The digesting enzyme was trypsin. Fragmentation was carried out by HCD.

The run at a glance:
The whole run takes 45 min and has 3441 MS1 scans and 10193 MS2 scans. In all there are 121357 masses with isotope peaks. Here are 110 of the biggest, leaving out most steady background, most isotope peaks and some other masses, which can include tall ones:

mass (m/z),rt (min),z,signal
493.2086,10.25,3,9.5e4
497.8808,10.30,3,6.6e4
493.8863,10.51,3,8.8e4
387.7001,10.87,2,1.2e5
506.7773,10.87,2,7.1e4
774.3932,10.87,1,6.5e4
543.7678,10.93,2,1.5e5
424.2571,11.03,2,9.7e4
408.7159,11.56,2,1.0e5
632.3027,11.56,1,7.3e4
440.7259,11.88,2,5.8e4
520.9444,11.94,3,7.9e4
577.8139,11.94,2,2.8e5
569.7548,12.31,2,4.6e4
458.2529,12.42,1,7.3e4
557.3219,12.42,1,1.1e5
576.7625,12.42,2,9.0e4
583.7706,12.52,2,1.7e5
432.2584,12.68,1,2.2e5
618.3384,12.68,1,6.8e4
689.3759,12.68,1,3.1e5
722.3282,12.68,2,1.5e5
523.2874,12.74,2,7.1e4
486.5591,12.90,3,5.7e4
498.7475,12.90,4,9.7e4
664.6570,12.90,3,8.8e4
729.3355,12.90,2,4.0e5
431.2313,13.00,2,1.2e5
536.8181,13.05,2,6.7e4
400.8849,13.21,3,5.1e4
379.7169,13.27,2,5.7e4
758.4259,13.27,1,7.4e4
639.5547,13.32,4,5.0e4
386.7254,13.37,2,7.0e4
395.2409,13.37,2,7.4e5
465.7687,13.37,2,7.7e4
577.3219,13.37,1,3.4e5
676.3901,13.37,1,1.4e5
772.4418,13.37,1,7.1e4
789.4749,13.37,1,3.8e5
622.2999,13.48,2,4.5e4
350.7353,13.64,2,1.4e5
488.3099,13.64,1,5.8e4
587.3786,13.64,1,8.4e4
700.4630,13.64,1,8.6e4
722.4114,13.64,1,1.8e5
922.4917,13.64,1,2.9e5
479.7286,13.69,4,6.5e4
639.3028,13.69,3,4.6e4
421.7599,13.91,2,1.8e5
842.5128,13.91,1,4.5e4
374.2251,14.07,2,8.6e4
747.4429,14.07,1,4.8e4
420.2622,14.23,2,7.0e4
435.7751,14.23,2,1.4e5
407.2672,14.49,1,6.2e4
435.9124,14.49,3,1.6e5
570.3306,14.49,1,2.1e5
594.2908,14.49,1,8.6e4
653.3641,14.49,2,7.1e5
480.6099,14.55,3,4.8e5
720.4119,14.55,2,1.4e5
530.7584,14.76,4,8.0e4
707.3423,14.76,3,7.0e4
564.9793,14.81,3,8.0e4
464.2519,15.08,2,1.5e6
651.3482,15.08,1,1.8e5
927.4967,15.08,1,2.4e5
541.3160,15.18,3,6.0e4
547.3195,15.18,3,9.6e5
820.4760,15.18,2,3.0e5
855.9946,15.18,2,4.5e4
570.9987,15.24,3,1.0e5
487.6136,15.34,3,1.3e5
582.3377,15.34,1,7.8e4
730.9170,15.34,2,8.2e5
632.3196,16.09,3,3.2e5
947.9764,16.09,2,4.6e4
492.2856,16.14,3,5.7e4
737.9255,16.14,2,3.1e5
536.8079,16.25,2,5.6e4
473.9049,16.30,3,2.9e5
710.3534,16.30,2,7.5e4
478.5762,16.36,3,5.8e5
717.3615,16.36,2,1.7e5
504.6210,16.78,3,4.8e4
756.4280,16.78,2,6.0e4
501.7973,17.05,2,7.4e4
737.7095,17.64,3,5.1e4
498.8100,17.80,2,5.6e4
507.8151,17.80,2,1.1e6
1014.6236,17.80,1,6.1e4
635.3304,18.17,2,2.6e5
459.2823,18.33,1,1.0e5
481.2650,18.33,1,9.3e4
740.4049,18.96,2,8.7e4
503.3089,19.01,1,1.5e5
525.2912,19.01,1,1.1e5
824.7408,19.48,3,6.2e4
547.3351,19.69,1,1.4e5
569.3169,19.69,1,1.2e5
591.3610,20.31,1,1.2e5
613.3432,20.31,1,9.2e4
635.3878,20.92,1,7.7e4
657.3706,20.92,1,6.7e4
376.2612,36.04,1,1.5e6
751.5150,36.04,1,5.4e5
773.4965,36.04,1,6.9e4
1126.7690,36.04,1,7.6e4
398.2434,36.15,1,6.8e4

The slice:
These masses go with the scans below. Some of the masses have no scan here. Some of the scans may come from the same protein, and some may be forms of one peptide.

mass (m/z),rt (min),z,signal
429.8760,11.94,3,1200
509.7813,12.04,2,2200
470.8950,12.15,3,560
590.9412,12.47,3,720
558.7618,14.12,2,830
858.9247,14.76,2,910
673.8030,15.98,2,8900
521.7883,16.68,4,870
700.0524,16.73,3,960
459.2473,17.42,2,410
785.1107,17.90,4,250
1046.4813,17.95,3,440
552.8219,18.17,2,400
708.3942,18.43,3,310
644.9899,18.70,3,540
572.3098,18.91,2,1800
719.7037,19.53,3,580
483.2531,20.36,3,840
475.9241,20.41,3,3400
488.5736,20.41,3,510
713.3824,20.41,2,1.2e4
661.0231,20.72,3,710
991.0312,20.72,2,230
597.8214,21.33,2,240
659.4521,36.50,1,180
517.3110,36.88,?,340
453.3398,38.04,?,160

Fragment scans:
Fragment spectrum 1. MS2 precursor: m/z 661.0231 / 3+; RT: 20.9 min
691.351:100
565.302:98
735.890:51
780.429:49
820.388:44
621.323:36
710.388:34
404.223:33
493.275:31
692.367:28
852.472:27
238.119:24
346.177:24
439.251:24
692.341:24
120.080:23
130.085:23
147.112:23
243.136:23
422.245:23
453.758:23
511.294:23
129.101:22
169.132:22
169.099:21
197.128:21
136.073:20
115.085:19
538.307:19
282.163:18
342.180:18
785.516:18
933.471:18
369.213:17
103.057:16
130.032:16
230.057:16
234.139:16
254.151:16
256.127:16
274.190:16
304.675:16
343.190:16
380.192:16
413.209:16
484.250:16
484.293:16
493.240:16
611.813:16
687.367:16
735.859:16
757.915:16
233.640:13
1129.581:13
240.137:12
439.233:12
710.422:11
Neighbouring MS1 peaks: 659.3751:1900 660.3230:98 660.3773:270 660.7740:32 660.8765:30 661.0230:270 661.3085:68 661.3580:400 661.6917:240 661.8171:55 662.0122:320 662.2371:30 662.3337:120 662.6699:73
Best match: AAPASIPPFPVLEPVTSC[Carbamidomethyl]K
Estimated probability: 90%
Ion assignments: 115.085 a2, 120.080 imm F, 130.085 y1-17, 147.112 y1, 169.099 int(AP), 197.128 int(PV), 240.137 b3, 243.136 int(LE), 342.180 int(PPF), 346.177 y6^2+, 369.213 int(PASI), 380.192 b5-18, 439.233 int(PPFP), 493.275 b6-18, 511.294 b6, 538.307 int(PPFPV), 565.302 y10^2+, 687.367 y12^2+, 691.351 y6, 735.890 y13^2+, 820.388 y7, 852.472 b9, 933.471 y8, 1129.581 y10

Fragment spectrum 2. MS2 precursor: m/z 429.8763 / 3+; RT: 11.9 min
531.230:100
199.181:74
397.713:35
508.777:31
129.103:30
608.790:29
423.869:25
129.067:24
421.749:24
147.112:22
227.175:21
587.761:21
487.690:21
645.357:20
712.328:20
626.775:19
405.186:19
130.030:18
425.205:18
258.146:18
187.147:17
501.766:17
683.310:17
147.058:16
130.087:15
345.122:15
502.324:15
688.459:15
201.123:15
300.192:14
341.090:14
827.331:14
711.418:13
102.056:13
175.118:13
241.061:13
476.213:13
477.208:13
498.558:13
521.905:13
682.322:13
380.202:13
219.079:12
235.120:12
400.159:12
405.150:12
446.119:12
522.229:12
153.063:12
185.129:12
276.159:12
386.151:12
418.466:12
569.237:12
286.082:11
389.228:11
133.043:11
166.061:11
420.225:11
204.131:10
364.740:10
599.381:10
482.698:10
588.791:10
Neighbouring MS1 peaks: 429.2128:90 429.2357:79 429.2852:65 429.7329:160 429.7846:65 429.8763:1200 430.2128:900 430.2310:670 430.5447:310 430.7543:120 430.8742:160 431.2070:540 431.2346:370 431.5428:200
Best match: LIPHNGYC[Propionamide]DGK
Estimated probability: 65%
Ion assignments: 129.103 y1-18, 130.087 y1-17, 147.112 y1, 199.181 a2, 204.131 y2, 227.175 b2, 423.869 p-18^3+, 482.698 y8^2+, 522.229 y9-18^2+, 531.230 y9^2+, 587.761 y10^2+, 827.331 y7

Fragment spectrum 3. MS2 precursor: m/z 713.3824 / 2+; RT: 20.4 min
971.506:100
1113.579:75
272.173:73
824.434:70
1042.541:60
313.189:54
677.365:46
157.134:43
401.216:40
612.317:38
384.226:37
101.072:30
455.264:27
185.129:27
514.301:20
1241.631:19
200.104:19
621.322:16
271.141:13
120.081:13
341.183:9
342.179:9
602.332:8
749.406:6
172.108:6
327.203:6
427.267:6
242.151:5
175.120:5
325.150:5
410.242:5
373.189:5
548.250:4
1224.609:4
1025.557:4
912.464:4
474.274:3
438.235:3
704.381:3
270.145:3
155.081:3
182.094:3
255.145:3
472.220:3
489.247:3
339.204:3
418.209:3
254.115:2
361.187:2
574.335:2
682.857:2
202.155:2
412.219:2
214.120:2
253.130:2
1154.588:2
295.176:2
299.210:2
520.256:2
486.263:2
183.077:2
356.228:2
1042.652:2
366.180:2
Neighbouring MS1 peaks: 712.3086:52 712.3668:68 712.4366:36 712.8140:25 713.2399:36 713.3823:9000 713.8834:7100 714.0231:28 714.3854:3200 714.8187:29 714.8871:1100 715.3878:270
Best match: AIQAAFFYLEPR
Estimated probability: 99%
Ion assignments: 101.072 imm Q, 120.081 imm F, 157.134 a2, 172.108 int(QA-28), 175.120 y1, 185.129 b2, 200.104 int(QA), 242.151 int(IQ), 255.145 y2-17, 271.141 int(QAA), 272.173 y2, 295.176 b3-18, 313.189 b3, 356.228 a4, 366.180 int(AFF), 384.226 b4, 401.216 y3, 418.209 int(QAAF), 427.267 a5, 438.235 b5-17, 455.264 b5, 514.301 y4, 574.335 a6, 602.332 b6, 612.317 y10-18^2+, 621.322 y10^2+, 677.365 y5, 704.381 p-18^2+, 749.406 b7, 824.434 y6, 912.464 b8, 971.506 y7, 1025.557 b9, 1042.541 y8, 1113.579 y9, 1154.588 b10, 1224.609 y10-17, 1241.631 y10

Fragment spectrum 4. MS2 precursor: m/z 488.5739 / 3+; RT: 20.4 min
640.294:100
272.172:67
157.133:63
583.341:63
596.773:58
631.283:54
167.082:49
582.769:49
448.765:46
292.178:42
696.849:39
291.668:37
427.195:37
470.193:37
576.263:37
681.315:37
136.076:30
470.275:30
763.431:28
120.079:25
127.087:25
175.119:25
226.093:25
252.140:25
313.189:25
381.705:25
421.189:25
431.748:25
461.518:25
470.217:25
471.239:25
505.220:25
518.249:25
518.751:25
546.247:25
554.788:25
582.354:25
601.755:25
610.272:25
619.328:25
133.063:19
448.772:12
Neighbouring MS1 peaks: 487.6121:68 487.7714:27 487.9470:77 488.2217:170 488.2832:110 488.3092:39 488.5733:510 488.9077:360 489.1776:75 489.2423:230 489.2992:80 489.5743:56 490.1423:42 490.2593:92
Best match: no reliable match

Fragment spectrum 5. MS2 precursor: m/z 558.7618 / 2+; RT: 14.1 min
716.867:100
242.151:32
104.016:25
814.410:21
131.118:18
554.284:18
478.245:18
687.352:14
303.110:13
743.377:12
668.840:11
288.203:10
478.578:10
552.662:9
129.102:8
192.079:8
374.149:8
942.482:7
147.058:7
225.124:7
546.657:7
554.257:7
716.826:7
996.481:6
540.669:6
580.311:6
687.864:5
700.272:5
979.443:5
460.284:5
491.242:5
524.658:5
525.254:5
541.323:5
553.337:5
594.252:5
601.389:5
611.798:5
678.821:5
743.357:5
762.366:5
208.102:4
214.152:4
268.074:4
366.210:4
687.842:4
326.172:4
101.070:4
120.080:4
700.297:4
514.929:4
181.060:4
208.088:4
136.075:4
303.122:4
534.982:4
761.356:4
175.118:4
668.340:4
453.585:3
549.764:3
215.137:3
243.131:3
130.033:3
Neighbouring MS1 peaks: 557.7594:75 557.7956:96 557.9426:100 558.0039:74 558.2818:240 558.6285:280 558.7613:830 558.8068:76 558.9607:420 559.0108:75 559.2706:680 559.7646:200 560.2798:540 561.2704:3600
Best match: C[Propionamide]QAYYELR
Estimated probability: 80%
Ion assignments: 101.070 imm Q, 136.075 imm Y, 147.058 a1, 175.118 y1, 288.203 y2, 303.110 b2, 374.149 b3, 549.764 p-18^2+, 580.311 y4, 700.272 b5, 743.377 y5, 814.410 y6, 942.482 y7

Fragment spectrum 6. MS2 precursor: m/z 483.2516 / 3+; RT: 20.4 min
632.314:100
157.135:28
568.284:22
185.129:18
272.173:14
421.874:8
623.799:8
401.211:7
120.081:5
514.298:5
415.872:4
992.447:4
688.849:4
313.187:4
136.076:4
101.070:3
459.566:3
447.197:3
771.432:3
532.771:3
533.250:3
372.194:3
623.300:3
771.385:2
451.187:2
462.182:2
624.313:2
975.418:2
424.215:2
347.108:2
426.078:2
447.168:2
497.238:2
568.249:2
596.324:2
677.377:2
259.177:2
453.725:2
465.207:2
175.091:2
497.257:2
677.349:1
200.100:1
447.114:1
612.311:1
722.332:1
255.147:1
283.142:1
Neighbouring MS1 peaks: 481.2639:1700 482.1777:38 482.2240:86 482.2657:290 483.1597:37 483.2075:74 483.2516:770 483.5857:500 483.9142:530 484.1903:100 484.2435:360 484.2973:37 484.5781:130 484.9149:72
Best match: no confident match

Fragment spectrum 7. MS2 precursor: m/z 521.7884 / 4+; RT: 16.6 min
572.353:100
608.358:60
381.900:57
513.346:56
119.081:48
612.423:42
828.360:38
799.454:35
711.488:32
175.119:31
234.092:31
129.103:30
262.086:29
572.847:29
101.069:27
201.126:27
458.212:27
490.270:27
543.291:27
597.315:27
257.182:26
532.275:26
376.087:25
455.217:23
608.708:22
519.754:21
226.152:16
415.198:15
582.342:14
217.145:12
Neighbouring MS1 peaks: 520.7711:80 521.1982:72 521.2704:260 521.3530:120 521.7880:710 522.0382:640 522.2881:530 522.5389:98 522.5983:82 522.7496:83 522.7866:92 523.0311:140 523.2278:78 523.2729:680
Best match: TC[Carbamidomethyl]PKPDELPFSTVVPLKR
Estimated probability: 99%
Ion assignments: 175.119 y1, 201.126 int(TV), 234.092 a2, 257.182 y4^2+, 262.086 b2, 381.900 y10^3+, 455.217 int(PDEL), 513.346 y4, 519.754 b9^2+, 572.353 y10^2+, 608.358 y16^3+, 612.423 y5, 711.488 y6, 799.454 y14^2+, 828.360 b7

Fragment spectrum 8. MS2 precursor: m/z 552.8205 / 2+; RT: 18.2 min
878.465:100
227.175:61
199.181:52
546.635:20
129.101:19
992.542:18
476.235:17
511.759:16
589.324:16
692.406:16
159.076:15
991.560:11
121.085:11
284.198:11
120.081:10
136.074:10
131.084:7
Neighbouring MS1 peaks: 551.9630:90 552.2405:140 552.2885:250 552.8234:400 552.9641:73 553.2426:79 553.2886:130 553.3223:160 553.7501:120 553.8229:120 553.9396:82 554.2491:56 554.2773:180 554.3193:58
Best match: ILGEELGFVK
Estimated probability: 90%
Ion assignments: 120.081 imm F, 199.181 a2, 227.175 b2, 284.198 b3, 692.406 y6, 878.465 y8, 991.560 y9

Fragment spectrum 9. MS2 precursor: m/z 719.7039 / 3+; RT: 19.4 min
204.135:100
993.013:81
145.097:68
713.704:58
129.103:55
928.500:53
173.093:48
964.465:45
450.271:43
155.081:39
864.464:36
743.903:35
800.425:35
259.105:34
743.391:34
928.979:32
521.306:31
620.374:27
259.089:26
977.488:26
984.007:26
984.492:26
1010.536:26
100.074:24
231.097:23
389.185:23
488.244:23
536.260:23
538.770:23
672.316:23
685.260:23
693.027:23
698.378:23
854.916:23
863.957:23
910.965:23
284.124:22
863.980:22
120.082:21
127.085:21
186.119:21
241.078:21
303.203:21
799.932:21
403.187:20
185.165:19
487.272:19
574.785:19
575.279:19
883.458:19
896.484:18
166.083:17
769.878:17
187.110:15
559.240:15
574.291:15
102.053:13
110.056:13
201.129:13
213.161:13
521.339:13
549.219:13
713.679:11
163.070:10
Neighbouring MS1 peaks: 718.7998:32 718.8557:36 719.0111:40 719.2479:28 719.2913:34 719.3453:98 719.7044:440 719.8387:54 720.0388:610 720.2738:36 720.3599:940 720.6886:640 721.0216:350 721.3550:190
Best match: ATEEQLKTVM[Oxidation]ENFVAFVGK
Estimated probability: 99%
Ion assignments: 120.082 imm F, 129.103 y1-18, 145.097 a2, 155.081 b2-18, 173.093 b2, 187.110 y2-17, 204.135 y2, 231.097 int(TE), 284.124 b3-18, 303.203 y3, 450.271 y4, 521.306 y5, 559.240 b5, 574.291 b10^2+, 620.374 y6, 672.316 b6, 713.704 p-18^3+, 743.391 y13^2+, 799.932 y14^2+, 800.425 b7, 863.957 y15^2+, 864.464 y8-17, 883.458 b8-18, 896.484 y16-64^2+, 928.500 y16^2+, 977.488 b17^2+, 984.007 y17-18^2+, 984.492 y17-17^2+, 993.013 y17^2+, 1010.536 y9

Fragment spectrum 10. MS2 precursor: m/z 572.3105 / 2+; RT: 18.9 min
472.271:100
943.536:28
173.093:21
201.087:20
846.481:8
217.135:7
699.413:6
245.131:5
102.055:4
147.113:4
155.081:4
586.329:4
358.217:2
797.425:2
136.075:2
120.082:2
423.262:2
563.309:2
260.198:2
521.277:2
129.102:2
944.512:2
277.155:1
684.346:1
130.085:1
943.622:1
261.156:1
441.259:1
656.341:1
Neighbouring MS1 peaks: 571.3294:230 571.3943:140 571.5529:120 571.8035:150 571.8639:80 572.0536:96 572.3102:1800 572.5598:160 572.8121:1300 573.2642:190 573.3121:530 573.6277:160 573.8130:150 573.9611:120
Best match: AEPFIYYLK
Estimated probability: 99%
Ion assignments: 102.055 imm E, 120.082 imm F, 129.102 y1-18, 130.085 y1-17, 136.075 imm Y, 147.113 y1, 173.093 a2, 201.087 b2, 217.135 int(PF-28), 245.131 int(PF), 260.198 y2, 277.155 int(IY), 358.217 int(PFI), 423.262 y3, 472.271 y7^2+, 521.277 int(PFIY), 563.309 p-18^2+, 586.329 y4, 684.346 int(PFIYY), 699.413 y5, 797.425 int(PFIYYL), 846.481 y6, 943.536 y7

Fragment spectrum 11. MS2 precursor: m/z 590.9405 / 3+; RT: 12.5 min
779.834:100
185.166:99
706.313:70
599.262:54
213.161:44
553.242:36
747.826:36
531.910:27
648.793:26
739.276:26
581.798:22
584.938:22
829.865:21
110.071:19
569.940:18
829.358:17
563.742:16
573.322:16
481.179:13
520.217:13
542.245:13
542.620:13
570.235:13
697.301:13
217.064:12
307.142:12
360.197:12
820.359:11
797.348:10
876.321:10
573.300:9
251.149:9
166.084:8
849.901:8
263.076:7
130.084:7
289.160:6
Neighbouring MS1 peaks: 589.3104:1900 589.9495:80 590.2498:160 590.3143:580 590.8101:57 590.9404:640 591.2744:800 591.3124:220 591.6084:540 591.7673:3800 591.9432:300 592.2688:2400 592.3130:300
Best match: LVM[Oxidation]DVAHIHE[Methyl]EC[Carbamidomethyl]C[Carbamidomethyl]K
Estimated probability: 45%
Next best: LVM[Oxidation]DVAHIHEE[Methyl]C[Carbamidomethyl]C[Carbamidomethyl]K (confidence 45%)
Ion assignments, assuming the first: 110.071 imm H, 130.084 y1-17, 185.166 a2, 213.161 b2, 251.149 int(HI), 307.142 y2, 360.197 b3, 520.217 y12^3+, 553.242 y13^3+, 563.742 y8^2+, 584.938 p-18^3+, 599.262 y9^2+, 648.793 y10^2+, 697.301 y11-18^2+, 706.313 y11^2+, 739.276 y5, 747.826 y12-64^2+, 779.834 y12^2+, 820.359 y13-18^2+, 829.358 y13^2+, 829.865 y13^2+ isotope, 876.321 y6

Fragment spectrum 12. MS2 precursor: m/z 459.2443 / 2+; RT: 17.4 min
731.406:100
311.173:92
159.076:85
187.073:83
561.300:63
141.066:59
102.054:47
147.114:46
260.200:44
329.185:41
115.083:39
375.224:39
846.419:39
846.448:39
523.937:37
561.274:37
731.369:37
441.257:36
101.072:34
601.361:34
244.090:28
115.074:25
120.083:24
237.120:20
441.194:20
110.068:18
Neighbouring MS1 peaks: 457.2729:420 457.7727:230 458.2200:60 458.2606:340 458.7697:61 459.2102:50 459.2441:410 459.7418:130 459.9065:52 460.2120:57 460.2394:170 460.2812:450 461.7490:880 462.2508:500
Best match: ADGLWDLK
Estimated probability: 90%
Ion assignments: 147.114 y1, 159.076 a2, 187.073 b2, 244.090 b3, 260.200 y2, 329.185 y5-17^2+, 375.224 y3, 561.300 y4, 731.406 y6, 846.448 y7

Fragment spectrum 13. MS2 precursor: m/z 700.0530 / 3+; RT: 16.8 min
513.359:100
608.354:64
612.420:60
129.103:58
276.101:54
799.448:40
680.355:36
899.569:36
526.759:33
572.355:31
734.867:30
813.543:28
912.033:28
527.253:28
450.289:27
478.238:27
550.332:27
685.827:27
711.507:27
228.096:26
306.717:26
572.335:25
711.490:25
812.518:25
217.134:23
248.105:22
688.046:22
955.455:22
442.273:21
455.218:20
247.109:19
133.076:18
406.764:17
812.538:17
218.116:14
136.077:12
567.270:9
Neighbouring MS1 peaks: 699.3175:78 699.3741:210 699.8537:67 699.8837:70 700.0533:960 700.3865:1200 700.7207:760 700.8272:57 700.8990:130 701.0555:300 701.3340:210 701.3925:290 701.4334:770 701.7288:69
Against scan 7, this peptide measures about 14.01 Da heavier. Shared peaks include that scan's y4, y5, y6, y10^2+, y14^2+ and y16^3+. Moved by the same mass, divided by the ion's charge: scan 7's b2 to 276.101, b9^2+ to 526.759.
Best match: TC[Propionamide]PKPDELPFSTVVPLKR
Estimated probability: 75%
Ion assignments: 248.105 a2, 276.101 b2, 306.717 y5^2+, 406.764 y7^2+, 450.289 y8^2+, 455.218 int(PDEL), 478.238 b8^2+, 513.359 y4, 526.759 b9^2+, 572.355 y10^2+, 608.354 y16^3+, 612.420 y5, 685.827 b12-17^2+, 711.490 y6, 734.867 b13-18^2+, 799.448 y14^2+, 812.538 y7, 899.569 y8, 912.033 y16^2+, 955.455 b8

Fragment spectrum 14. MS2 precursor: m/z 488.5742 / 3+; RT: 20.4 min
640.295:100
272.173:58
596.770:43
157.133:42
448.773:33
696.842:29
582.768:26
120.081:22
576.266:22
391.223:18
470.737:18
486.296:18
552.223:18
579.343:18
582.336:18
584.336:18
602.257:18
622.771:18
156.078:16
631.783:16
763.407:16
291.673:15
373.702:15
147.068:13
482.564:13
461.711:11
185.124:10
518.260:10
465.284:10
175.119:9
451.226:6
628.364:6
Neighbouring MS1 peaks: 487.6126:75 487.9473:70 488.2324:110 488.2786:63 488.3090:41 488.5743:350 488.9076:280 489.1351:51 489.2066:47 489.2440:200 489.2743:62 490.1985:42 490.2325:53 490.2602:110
Best match: AIQAAFFYLEPR plus a calcium ion in place of two protons (+37.947 Da), site not determined
Estimated probability: 40%
Ion assignments: 120.081 imm F, 157.133 a2, 175.119 y1, 272.173 y2, 576.266 y9^2+, 631.783 y10-17^2+, 640.295 y10^2+, 696.842 y11^2+

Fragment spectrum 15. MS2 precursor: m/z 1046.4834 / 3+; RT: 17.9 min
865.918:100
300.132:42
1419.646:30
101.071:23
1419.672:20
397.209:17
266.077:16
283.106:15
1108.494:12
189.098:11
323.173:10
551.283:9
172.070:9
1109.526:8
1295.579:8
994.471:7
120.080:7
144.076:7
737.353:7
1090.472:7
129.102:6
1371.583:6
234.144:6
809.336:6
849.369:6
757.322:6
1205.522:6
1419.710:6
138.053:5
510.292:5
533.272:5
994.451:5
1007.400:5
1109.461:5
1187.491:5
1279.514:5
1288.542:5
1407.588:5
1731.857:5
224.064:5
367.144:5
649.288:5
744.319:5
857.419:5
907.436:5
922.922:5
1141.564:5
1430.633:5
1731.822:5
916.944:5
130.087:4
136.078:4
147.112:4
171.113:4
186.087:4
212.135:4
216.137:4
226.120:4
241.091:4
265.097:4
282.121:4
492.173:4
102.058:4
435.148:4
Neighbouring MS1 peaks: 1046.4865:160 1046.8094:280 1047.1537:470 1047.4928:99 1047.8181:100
Best match: NGQPESEDKYGTTPPQLDADSSYFLYSK
Estimated probability: 90%
Ion assignments: 101.071 imm Q, 120.080 imm F, 129.102 y1-18, 130.087 y1-17, 136.078 imm Y, 144.076 a2, 147.112 y1, 172.070 b2, 186.087 int(GQ), 216.137 y2-18, 226.120 int(QP), 234.144 y2, 282.121 b3-18, 283.106 b3-17, 300.132 b3, 323.173 int(PPQ), 397.209 y3, 510.292 y4, 551.283 int(PPQLD), 744.319 b14-17^2+, 857.419 y15-17^2+, 865.918 y15^2+, 907.436 y16-18^2+, 994.471 y8, 1109.526 y9, 1187.491 b11-18, 1205.522 b11, 1288.542 b12-18, 1295.579 y11, 1407.588 b13, 1419.646 y25^2+

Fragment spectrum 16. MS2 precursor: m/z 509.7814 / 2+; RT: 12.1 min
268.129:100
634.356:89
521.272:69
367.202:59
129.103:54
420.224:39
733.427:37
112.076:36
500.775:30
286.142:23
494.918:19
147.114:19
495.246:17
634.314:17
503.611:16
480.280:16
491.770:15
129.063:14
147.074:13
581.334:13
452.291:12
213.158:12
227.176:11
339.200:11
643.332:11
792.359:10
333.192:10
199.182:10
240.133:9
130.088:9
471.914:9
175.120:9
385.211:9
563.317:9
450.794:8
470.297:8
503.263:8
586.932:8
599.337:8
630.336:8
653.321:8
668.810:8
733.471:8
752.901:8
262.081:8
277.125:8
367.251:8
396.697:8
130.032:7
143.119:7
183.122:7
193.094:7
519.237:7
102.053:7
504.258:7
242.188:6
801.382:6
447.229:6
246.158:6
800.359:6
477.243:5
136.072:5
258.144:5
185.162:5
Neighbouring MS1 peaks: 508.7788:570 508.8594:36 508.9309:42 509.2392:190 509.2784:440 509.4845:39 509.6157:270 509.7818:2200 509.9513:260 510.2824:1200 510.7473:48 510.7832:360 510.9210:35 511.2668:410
Best match: [Formyl]-EKVLTSSAR
Estimated probability: 60%
Next best: EK[Formyl]VLTSSAR (confidence 30%)
Ion assignments, assuming the first: 175.120 y1, 246.158 y2, 258.144 a2, 268.129 b2-18, 286.142 b2, 333.192 y3, 367.202 b3-18, 385.211 b3, 420.224 y4, 480.280 b4-18, 500.775 p-18^2+, 503.263 y5-18, 521.272 y5, 581.334 b5-18, 634.356 y6, 733.427 y7

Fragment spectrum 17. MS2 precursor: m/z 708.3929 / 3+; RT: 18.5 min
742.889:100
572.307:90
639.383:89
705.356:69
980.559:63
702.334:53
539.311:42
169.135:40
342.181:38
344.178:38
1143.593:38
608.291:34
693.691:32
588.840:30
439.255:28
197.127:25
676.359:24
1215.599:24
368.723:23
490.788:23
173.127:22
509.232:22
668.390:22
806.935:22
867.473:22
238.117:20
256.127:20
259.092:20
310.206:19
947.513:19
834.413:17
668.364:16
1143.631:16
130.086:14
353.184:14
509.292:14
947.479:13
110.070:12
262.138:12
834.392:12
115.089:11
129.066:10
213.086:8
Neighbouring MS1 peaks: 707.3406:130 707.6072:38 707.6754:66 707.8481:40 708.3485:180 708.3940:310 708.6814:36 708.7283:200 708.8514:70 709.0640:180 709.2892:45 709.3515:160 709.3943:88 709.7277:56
Best match: KAAPASIPPFPVLEPVTSC[Propionamide]K
Estimated probability: 40%
Ion assignments: 130.086 y1-17, 169.135 int(PV-28), 197.127 int(PV), 238.117 int(PAS-18), 256.127 int(PAS), 342.181 int(PPF), 344.178 y6-18^2+, 353.184 y6^2+, 368.723 b8^2+, 439.255 int(PVLE), 490.788 b10^2+, 509.232 y4, 539.311 b11^2+, 572.307 y10^2+, 588.840 b12^2+, 639.383 b7, 705.356 y6, 742.889 y13^2+, 834.413 y7, 947.479 y8, 980.559 b10, 1143.593 y10

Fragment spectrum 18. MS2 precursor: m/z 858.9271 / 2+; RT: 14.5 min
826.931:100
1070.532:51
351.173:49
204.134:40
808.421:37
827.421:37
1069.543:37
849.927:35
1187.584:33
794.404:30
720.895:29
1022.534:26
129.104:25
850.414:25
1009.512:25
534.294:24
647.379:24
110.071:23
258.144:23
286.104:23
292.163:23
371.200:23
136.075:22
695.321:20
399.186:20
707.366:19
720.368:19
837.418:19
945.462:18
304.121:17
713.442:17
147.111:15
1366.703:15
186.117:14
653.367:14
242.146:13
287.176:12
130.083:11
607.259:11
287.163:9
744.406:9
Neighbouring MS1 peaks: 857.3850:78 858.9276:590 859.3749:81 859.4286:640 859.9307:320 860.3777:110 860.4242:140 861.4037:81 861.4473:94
Best match: ESSLLNQHIC[Propionamide]AVM[Oxidation]GK
Estimated probability: 70%
Ion assignments: 110.071 imm H, 129.104 y1-18, 147.111 y1, 204.134 y2, 286.104 b3-18, 351.173 y3, 399.186 b4-18, 695.321 y6, 707.366 y12^2+, 744.406 y7-64, 794.404 y14^2+, 808.421 y7, 826.931 p-64^2+, 849.927 p-18^2+, 850.414 p-17^2+, 945.462 y8, 1022.534 b9, 1187.584 y10, 1366.703 b12

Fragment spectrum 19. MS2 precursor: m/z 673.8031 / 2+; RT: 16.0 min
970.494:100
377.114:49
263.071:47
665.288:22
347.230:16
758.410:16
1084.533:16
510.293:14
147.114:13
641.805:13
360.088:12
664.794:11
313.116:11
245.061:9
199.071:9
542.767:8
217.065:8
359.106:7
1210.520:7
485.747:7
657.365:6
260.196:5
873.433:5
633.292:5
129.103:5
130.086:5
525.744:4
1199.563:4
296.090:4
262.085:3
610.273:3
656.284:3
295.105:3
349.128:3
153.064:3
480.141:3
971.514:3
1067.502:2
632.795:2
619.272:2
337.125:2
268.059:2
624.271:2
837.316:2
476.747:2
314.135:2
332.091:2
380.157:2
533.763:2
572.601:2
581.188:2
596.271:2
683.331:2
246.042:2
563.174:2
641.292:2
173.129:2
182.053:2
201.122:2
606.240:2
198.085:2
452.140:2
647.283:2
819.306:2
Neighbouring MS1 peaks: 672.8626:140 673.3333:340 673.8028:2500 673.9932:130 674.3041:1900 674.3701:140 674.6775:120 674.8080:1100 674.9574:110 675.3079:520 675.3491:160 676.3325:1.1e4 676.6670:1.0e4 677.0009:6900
Best match: M[Oxidation]DNPDTFYSLK
Estimated probability: 99%
Ion assignments: 129.103 y1-18, 130.086 y1-17, 147.114 y1, 173.129 int(SL-28), 199.071 b2-64, 201.122 int(SL), 245.061 b2-18, 260.196 y2, 263.071 b2, 313.116 b3-64, 314.135 int(PDT), 347.230 y3, 359.106 b3-18, 360.088 b3-17, 377.114 b3, 476.747 y8-18^2+, 485.747 y8^2+, 510.293 y4, 533.763 y9-18^2+, 542.767 y9^2+, 624.271 int(PDTFY), 641.805 p-64^2+, 657.365 y5, 664.794 p-18^2+, 665.288 p-17^2+, 758.410 y6, 819.306 b7-18, 837.316 b7, 873.433 y7, 970.494 y8, 1067.502 y9-17, 1084.533 y9, 1199.563 y10

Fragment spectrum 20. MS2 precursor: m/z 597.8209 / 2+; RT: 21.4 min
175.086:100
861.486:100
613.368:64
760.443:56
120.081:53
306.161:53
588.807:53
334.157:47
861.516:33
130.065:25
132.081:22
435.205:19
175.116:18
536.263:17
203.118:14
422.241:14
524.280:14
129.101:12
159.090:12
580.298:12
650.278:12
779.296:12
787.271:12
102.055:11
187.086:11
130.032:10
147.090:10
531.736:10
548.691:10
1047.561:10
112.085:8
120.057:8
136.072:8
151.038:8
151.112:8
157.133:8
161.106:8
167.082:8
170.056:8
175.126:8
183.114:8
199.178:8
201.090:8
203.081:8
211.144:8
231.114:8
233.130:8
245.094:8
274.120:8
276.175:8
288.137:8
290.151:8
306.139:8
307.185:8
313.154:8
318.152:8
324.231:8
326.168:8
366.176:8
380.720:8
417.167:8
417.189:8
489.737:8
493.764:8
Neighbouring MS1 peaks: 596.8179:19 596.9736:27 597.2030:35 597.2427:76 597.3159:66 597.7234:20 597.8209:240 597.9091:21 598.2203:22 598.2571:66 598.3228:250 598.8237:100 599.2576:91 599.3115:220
Best match: FWTFPEVLR
Estimated probability: 98%
Ion assignments: 102.055 imm E, 120.081 imm F, 159.090 imm W, 175.116 y1, 288.137 int(WT), 306.161 a2, 307.185 y5^2+, 326.168 int(PEV), 334.157 b2, 380.720 y6^2+, 417.189 b3-18, 422.241 y7-18^2+, 435.205 b3, 524.280 y8^2+, 588.807 p-18^2+, 613.368 y5, 760.443 y6, 861.486 y7, 1047.561 y8

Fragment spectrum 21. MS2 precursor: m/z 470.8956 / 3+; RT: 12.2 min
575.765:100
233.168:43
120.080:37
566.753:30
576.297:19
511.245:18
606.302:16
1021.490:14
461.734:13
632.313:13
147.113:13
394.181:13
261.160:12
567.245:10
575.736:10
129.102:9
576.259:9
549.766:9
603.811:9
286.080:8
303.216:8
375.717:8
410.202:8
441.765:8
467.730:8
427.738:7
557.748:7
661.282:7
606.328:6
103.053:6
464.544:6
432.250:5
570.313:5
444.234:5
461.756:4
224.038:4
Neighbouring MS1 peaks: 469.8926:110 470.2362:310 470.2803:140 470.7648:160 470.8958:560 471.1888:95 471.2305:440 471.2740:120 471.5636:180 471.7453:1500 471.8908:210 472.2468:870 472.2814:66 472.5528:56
Best match: FIESDNVC[Propionamide]EKR
Estimated probability: 90%
Ion assignments: 120.080 imm F, 233.168 a2, 261.160 b2, 303.216 y2, 432.250 y3, 467.730 y7^2+, 511.245 y8^2+, 566.753 y9-18^2+, 567.245 y9-17^2+, 575.765 y9^2+, 606.302 y4, 632.313 y10^2+, 1021.490 y8

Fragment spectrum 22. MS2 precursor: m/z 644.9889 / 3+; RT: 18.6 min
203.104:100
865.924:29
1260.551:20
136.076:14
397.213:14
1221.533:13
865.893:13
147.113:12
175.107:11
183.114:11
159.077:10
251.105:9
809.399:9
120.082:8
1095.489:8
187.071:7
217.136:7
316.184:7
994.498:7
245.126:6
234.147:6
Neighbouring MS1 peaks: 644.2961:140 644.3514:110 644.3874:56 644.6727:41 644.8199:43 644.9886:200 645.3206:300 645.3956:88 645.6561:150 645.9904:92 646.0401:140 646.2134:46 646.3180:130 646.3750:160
Best match: SAE[Methyl]C[Carbamidomethyl]PGPAQKGYPFILPS
Estimated probability: 25%
Next best: SAEC[Carbamidomethyl]PGPAQK[Methyl]GYPFILPS (confidence 10%)
Ion assignments, assuming the first: 120.082 imm F, 136.076 imm Y, 159.077 b2, 203.104 y2, 217.136 int(PF-28), 245.126 int(PF), 316.184 y3, 809.399 b15^2+, 865.924 b16^2+, 1260.551 b12

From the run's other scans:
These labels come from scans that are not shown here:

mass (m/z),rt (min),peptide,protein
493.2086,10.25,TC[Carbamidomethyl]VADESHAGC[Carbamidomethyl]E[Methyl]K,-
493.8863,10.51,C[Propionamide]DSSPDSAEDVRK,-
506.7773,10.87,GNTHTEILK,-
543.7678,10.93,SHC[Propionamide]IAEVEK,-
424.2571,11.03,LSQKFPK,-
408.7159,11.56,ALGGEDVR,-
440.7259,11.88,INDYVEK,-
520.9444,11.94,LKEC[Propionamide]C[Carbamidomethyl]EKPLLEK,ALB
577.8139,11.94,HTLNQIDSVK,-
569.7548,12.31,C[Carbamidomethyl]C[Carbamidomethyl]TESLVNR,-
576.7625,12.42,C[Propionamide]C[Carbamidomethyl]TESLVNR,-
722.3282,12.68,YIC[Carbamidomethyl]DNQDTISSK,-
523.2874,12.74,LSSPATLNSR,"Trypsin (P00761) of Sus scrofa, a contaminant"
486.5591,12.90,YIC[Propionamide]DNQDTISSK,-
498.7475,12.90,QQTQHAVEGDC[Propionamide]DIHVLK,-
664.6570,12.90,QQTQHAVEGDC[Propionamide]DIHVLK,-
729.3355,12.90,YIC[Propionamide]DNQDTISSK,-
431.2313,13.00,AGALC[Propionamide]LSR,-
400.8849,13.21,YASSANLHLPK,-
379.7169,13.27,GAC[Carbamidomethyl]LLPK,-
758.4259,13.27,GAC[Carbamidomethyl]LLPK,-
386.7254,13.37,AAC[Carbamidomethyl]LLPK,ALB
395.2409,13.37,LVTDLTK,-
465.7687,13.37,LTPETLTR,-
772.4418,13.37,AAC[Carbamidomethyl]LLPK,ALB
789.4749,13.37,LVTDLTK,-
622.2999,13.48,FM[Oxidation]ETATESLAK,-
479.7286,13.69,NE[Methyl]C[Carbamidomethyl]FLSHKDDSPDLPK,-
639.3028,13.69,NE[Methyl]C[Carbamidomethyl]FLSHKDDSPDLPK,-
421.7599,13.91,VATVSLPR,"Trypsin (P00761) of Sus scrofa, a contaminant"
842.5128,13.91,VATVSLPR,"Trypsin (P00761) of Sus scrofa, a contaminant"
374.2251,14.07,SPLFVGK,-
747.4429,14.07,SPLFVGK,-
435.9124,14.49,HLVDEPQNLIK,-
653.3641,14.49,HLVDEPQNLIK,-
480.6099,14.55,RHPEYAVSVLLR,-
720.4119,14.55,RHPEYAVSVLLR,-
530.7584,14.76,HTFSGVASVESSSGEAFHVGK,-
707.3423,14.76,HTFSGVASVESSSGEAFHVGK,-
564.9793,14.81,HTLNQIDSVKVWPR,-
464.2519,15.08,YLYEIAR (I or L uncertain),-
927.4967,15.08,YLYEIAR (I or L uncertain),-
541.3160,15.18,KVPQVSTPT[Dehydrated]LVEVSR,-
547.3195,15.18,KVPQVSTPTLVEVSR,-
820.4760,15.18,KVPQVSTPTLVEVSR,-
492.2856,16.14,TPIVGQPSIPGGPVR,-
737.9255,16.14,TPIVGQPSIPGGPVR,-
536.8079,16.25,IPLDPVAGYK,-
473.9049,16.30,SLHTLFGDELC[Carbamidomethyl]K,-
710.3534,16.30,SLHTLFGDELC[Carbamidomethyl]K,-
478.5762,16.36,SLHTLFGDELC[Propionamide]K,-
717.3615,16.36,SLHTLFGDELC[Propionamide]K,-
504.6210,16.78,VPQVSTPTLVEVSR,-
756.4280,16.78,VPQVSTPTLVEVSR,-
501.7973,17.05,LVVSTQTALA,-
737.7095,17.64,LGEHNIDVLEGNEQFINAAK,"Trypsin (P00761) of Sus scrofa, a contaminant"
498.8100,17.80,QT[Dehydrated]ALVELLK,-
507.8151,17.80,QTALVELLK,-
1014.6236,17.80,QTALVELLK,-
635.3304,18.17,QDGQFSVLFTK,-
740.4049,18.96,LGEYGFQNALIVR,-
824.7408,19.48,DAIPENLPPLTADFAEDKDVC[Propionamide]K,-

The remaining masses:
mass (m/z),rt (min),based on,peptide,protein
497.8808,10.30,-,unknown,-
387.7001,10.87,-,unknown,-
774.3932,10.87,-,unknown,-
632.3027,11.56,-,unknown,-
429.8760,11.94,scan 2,LIPHNGYC[Propionamide]DGK (uncertain),-
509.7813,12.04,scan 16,[Formyl]-EKVLTSSAR (site uncertain),-
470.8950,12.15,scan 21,FIESDNVC[Propionamide]EKR,-
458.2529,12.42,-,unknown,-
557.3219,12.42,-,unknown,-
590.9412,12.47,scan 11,LVM[Oxidation]DVAHIHE[Methyl]EC[Carbamidomethyl]C[Carbamidomethyl]K (site uncertain),-
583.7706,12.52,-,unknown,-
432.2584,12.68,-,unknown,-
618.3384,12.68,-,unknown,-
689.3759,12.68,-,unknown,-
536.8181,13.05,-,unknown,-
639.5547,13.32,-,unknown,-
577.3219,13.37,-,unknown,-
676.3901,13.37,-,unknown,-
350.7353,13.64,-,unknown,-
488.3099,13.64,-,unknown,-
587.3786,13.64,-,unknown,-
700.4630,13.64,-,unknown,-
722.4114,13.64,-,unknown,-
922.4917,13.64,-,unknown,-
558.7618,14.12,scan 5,C[Propionamide]QAYYELR (uncertain),-
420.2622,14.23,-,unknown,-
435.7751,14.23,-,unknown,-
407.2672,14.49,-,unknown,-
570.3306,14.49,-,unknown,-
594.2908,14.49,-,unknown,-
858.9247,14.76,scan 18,ESSLLNQHIC[Propionamide]AVM[Oxidation]GK (uncertain),-
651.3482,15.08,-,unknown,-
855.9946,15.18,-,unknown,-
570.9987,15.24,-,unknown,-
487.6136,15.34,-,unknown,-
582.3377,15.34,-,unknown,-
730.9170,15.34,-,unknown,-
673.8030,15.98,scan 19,M[Oxidation]DNPDTFYSLK,-
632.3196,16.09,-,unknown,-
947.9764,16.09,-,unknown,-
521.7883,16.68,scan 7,TC[Carbamidomethyl]PKPDELPFSTVVPLKR,-
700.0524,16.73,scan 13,TC[Propionamide]PKPDELPFSTVVPLKR (uncertain),-
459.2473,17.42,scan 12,ADGLWDLK,-
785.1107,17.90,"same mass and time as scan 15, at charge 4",NGQPESEDKYGTTPPQLDADSSYFLYSK,-
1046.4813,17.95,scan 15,NGQPESEDKYGTTPPQLDADSSYFLYSK,-
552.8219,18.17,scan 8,ILGEELGFVK,-
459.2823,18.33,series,"likely an ethoxylated polymer, in a series with steps of C2H4O",-
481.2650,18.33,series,"likely an ethoxylated polymer, in a series with steps of C2H4O",-
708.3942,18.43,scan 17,KAAPASIPPFPVLEPVTSC[Propionamide]K (only a guess),-
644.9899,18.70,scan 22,SAE[Methyl]C[Carbamidomethyl]PGPAQKGYPFILPS (only a guess),-
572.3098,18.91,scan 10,AEPFIYYLK,-
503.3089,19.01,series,"likely an ethoxylated polymer, in a series with steps of C2H4O",-
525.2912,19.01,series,"likely an ethoxylated polymer, in a series with steps of C2H4O",-
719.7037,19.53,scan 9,ATEEQLKTVM[Oxidation]ENFVAFVGK,-
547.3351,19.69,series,"likely an ethoxylated polymer, in a series with steps of C2H4O",-
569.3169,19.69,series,"likely an ethoxylated polymer, in a series with steps of C2H4O",-
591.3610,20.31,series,"likely an ethoxylated polymer, in a series with steps of C2H4O",-
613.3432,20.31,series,"likely an ethoxylated polymer, in a series with steps of C2H4O",-
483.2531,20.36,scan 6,unknown,-
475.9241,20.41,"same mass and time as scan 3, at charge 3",AIQAAFFYLEPR,-
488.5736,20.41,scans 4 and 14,AIQAAFFYLEPR with a calcium ion in place of two protons (+37.947 Da) (unlocalised) (only a guess),-
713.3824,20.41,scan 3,AIQAAFFYLEPR,-
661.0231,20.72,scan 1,AAPASIPPFPVLEPVTSC[Carbamidomethyl]K,-
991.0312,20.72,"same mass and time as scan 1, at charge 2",AAPASIPPFPVLEPVTSC[Carbamidomethyl]K,-
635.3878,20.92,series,"likely an ethoxylated polymer, in a series with steps of C2H4O",-
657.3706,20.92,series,"likely an ethoxylated polymer, in a series with steps of C2H4O",-
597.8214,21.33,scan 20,FWTFPEVLR,-
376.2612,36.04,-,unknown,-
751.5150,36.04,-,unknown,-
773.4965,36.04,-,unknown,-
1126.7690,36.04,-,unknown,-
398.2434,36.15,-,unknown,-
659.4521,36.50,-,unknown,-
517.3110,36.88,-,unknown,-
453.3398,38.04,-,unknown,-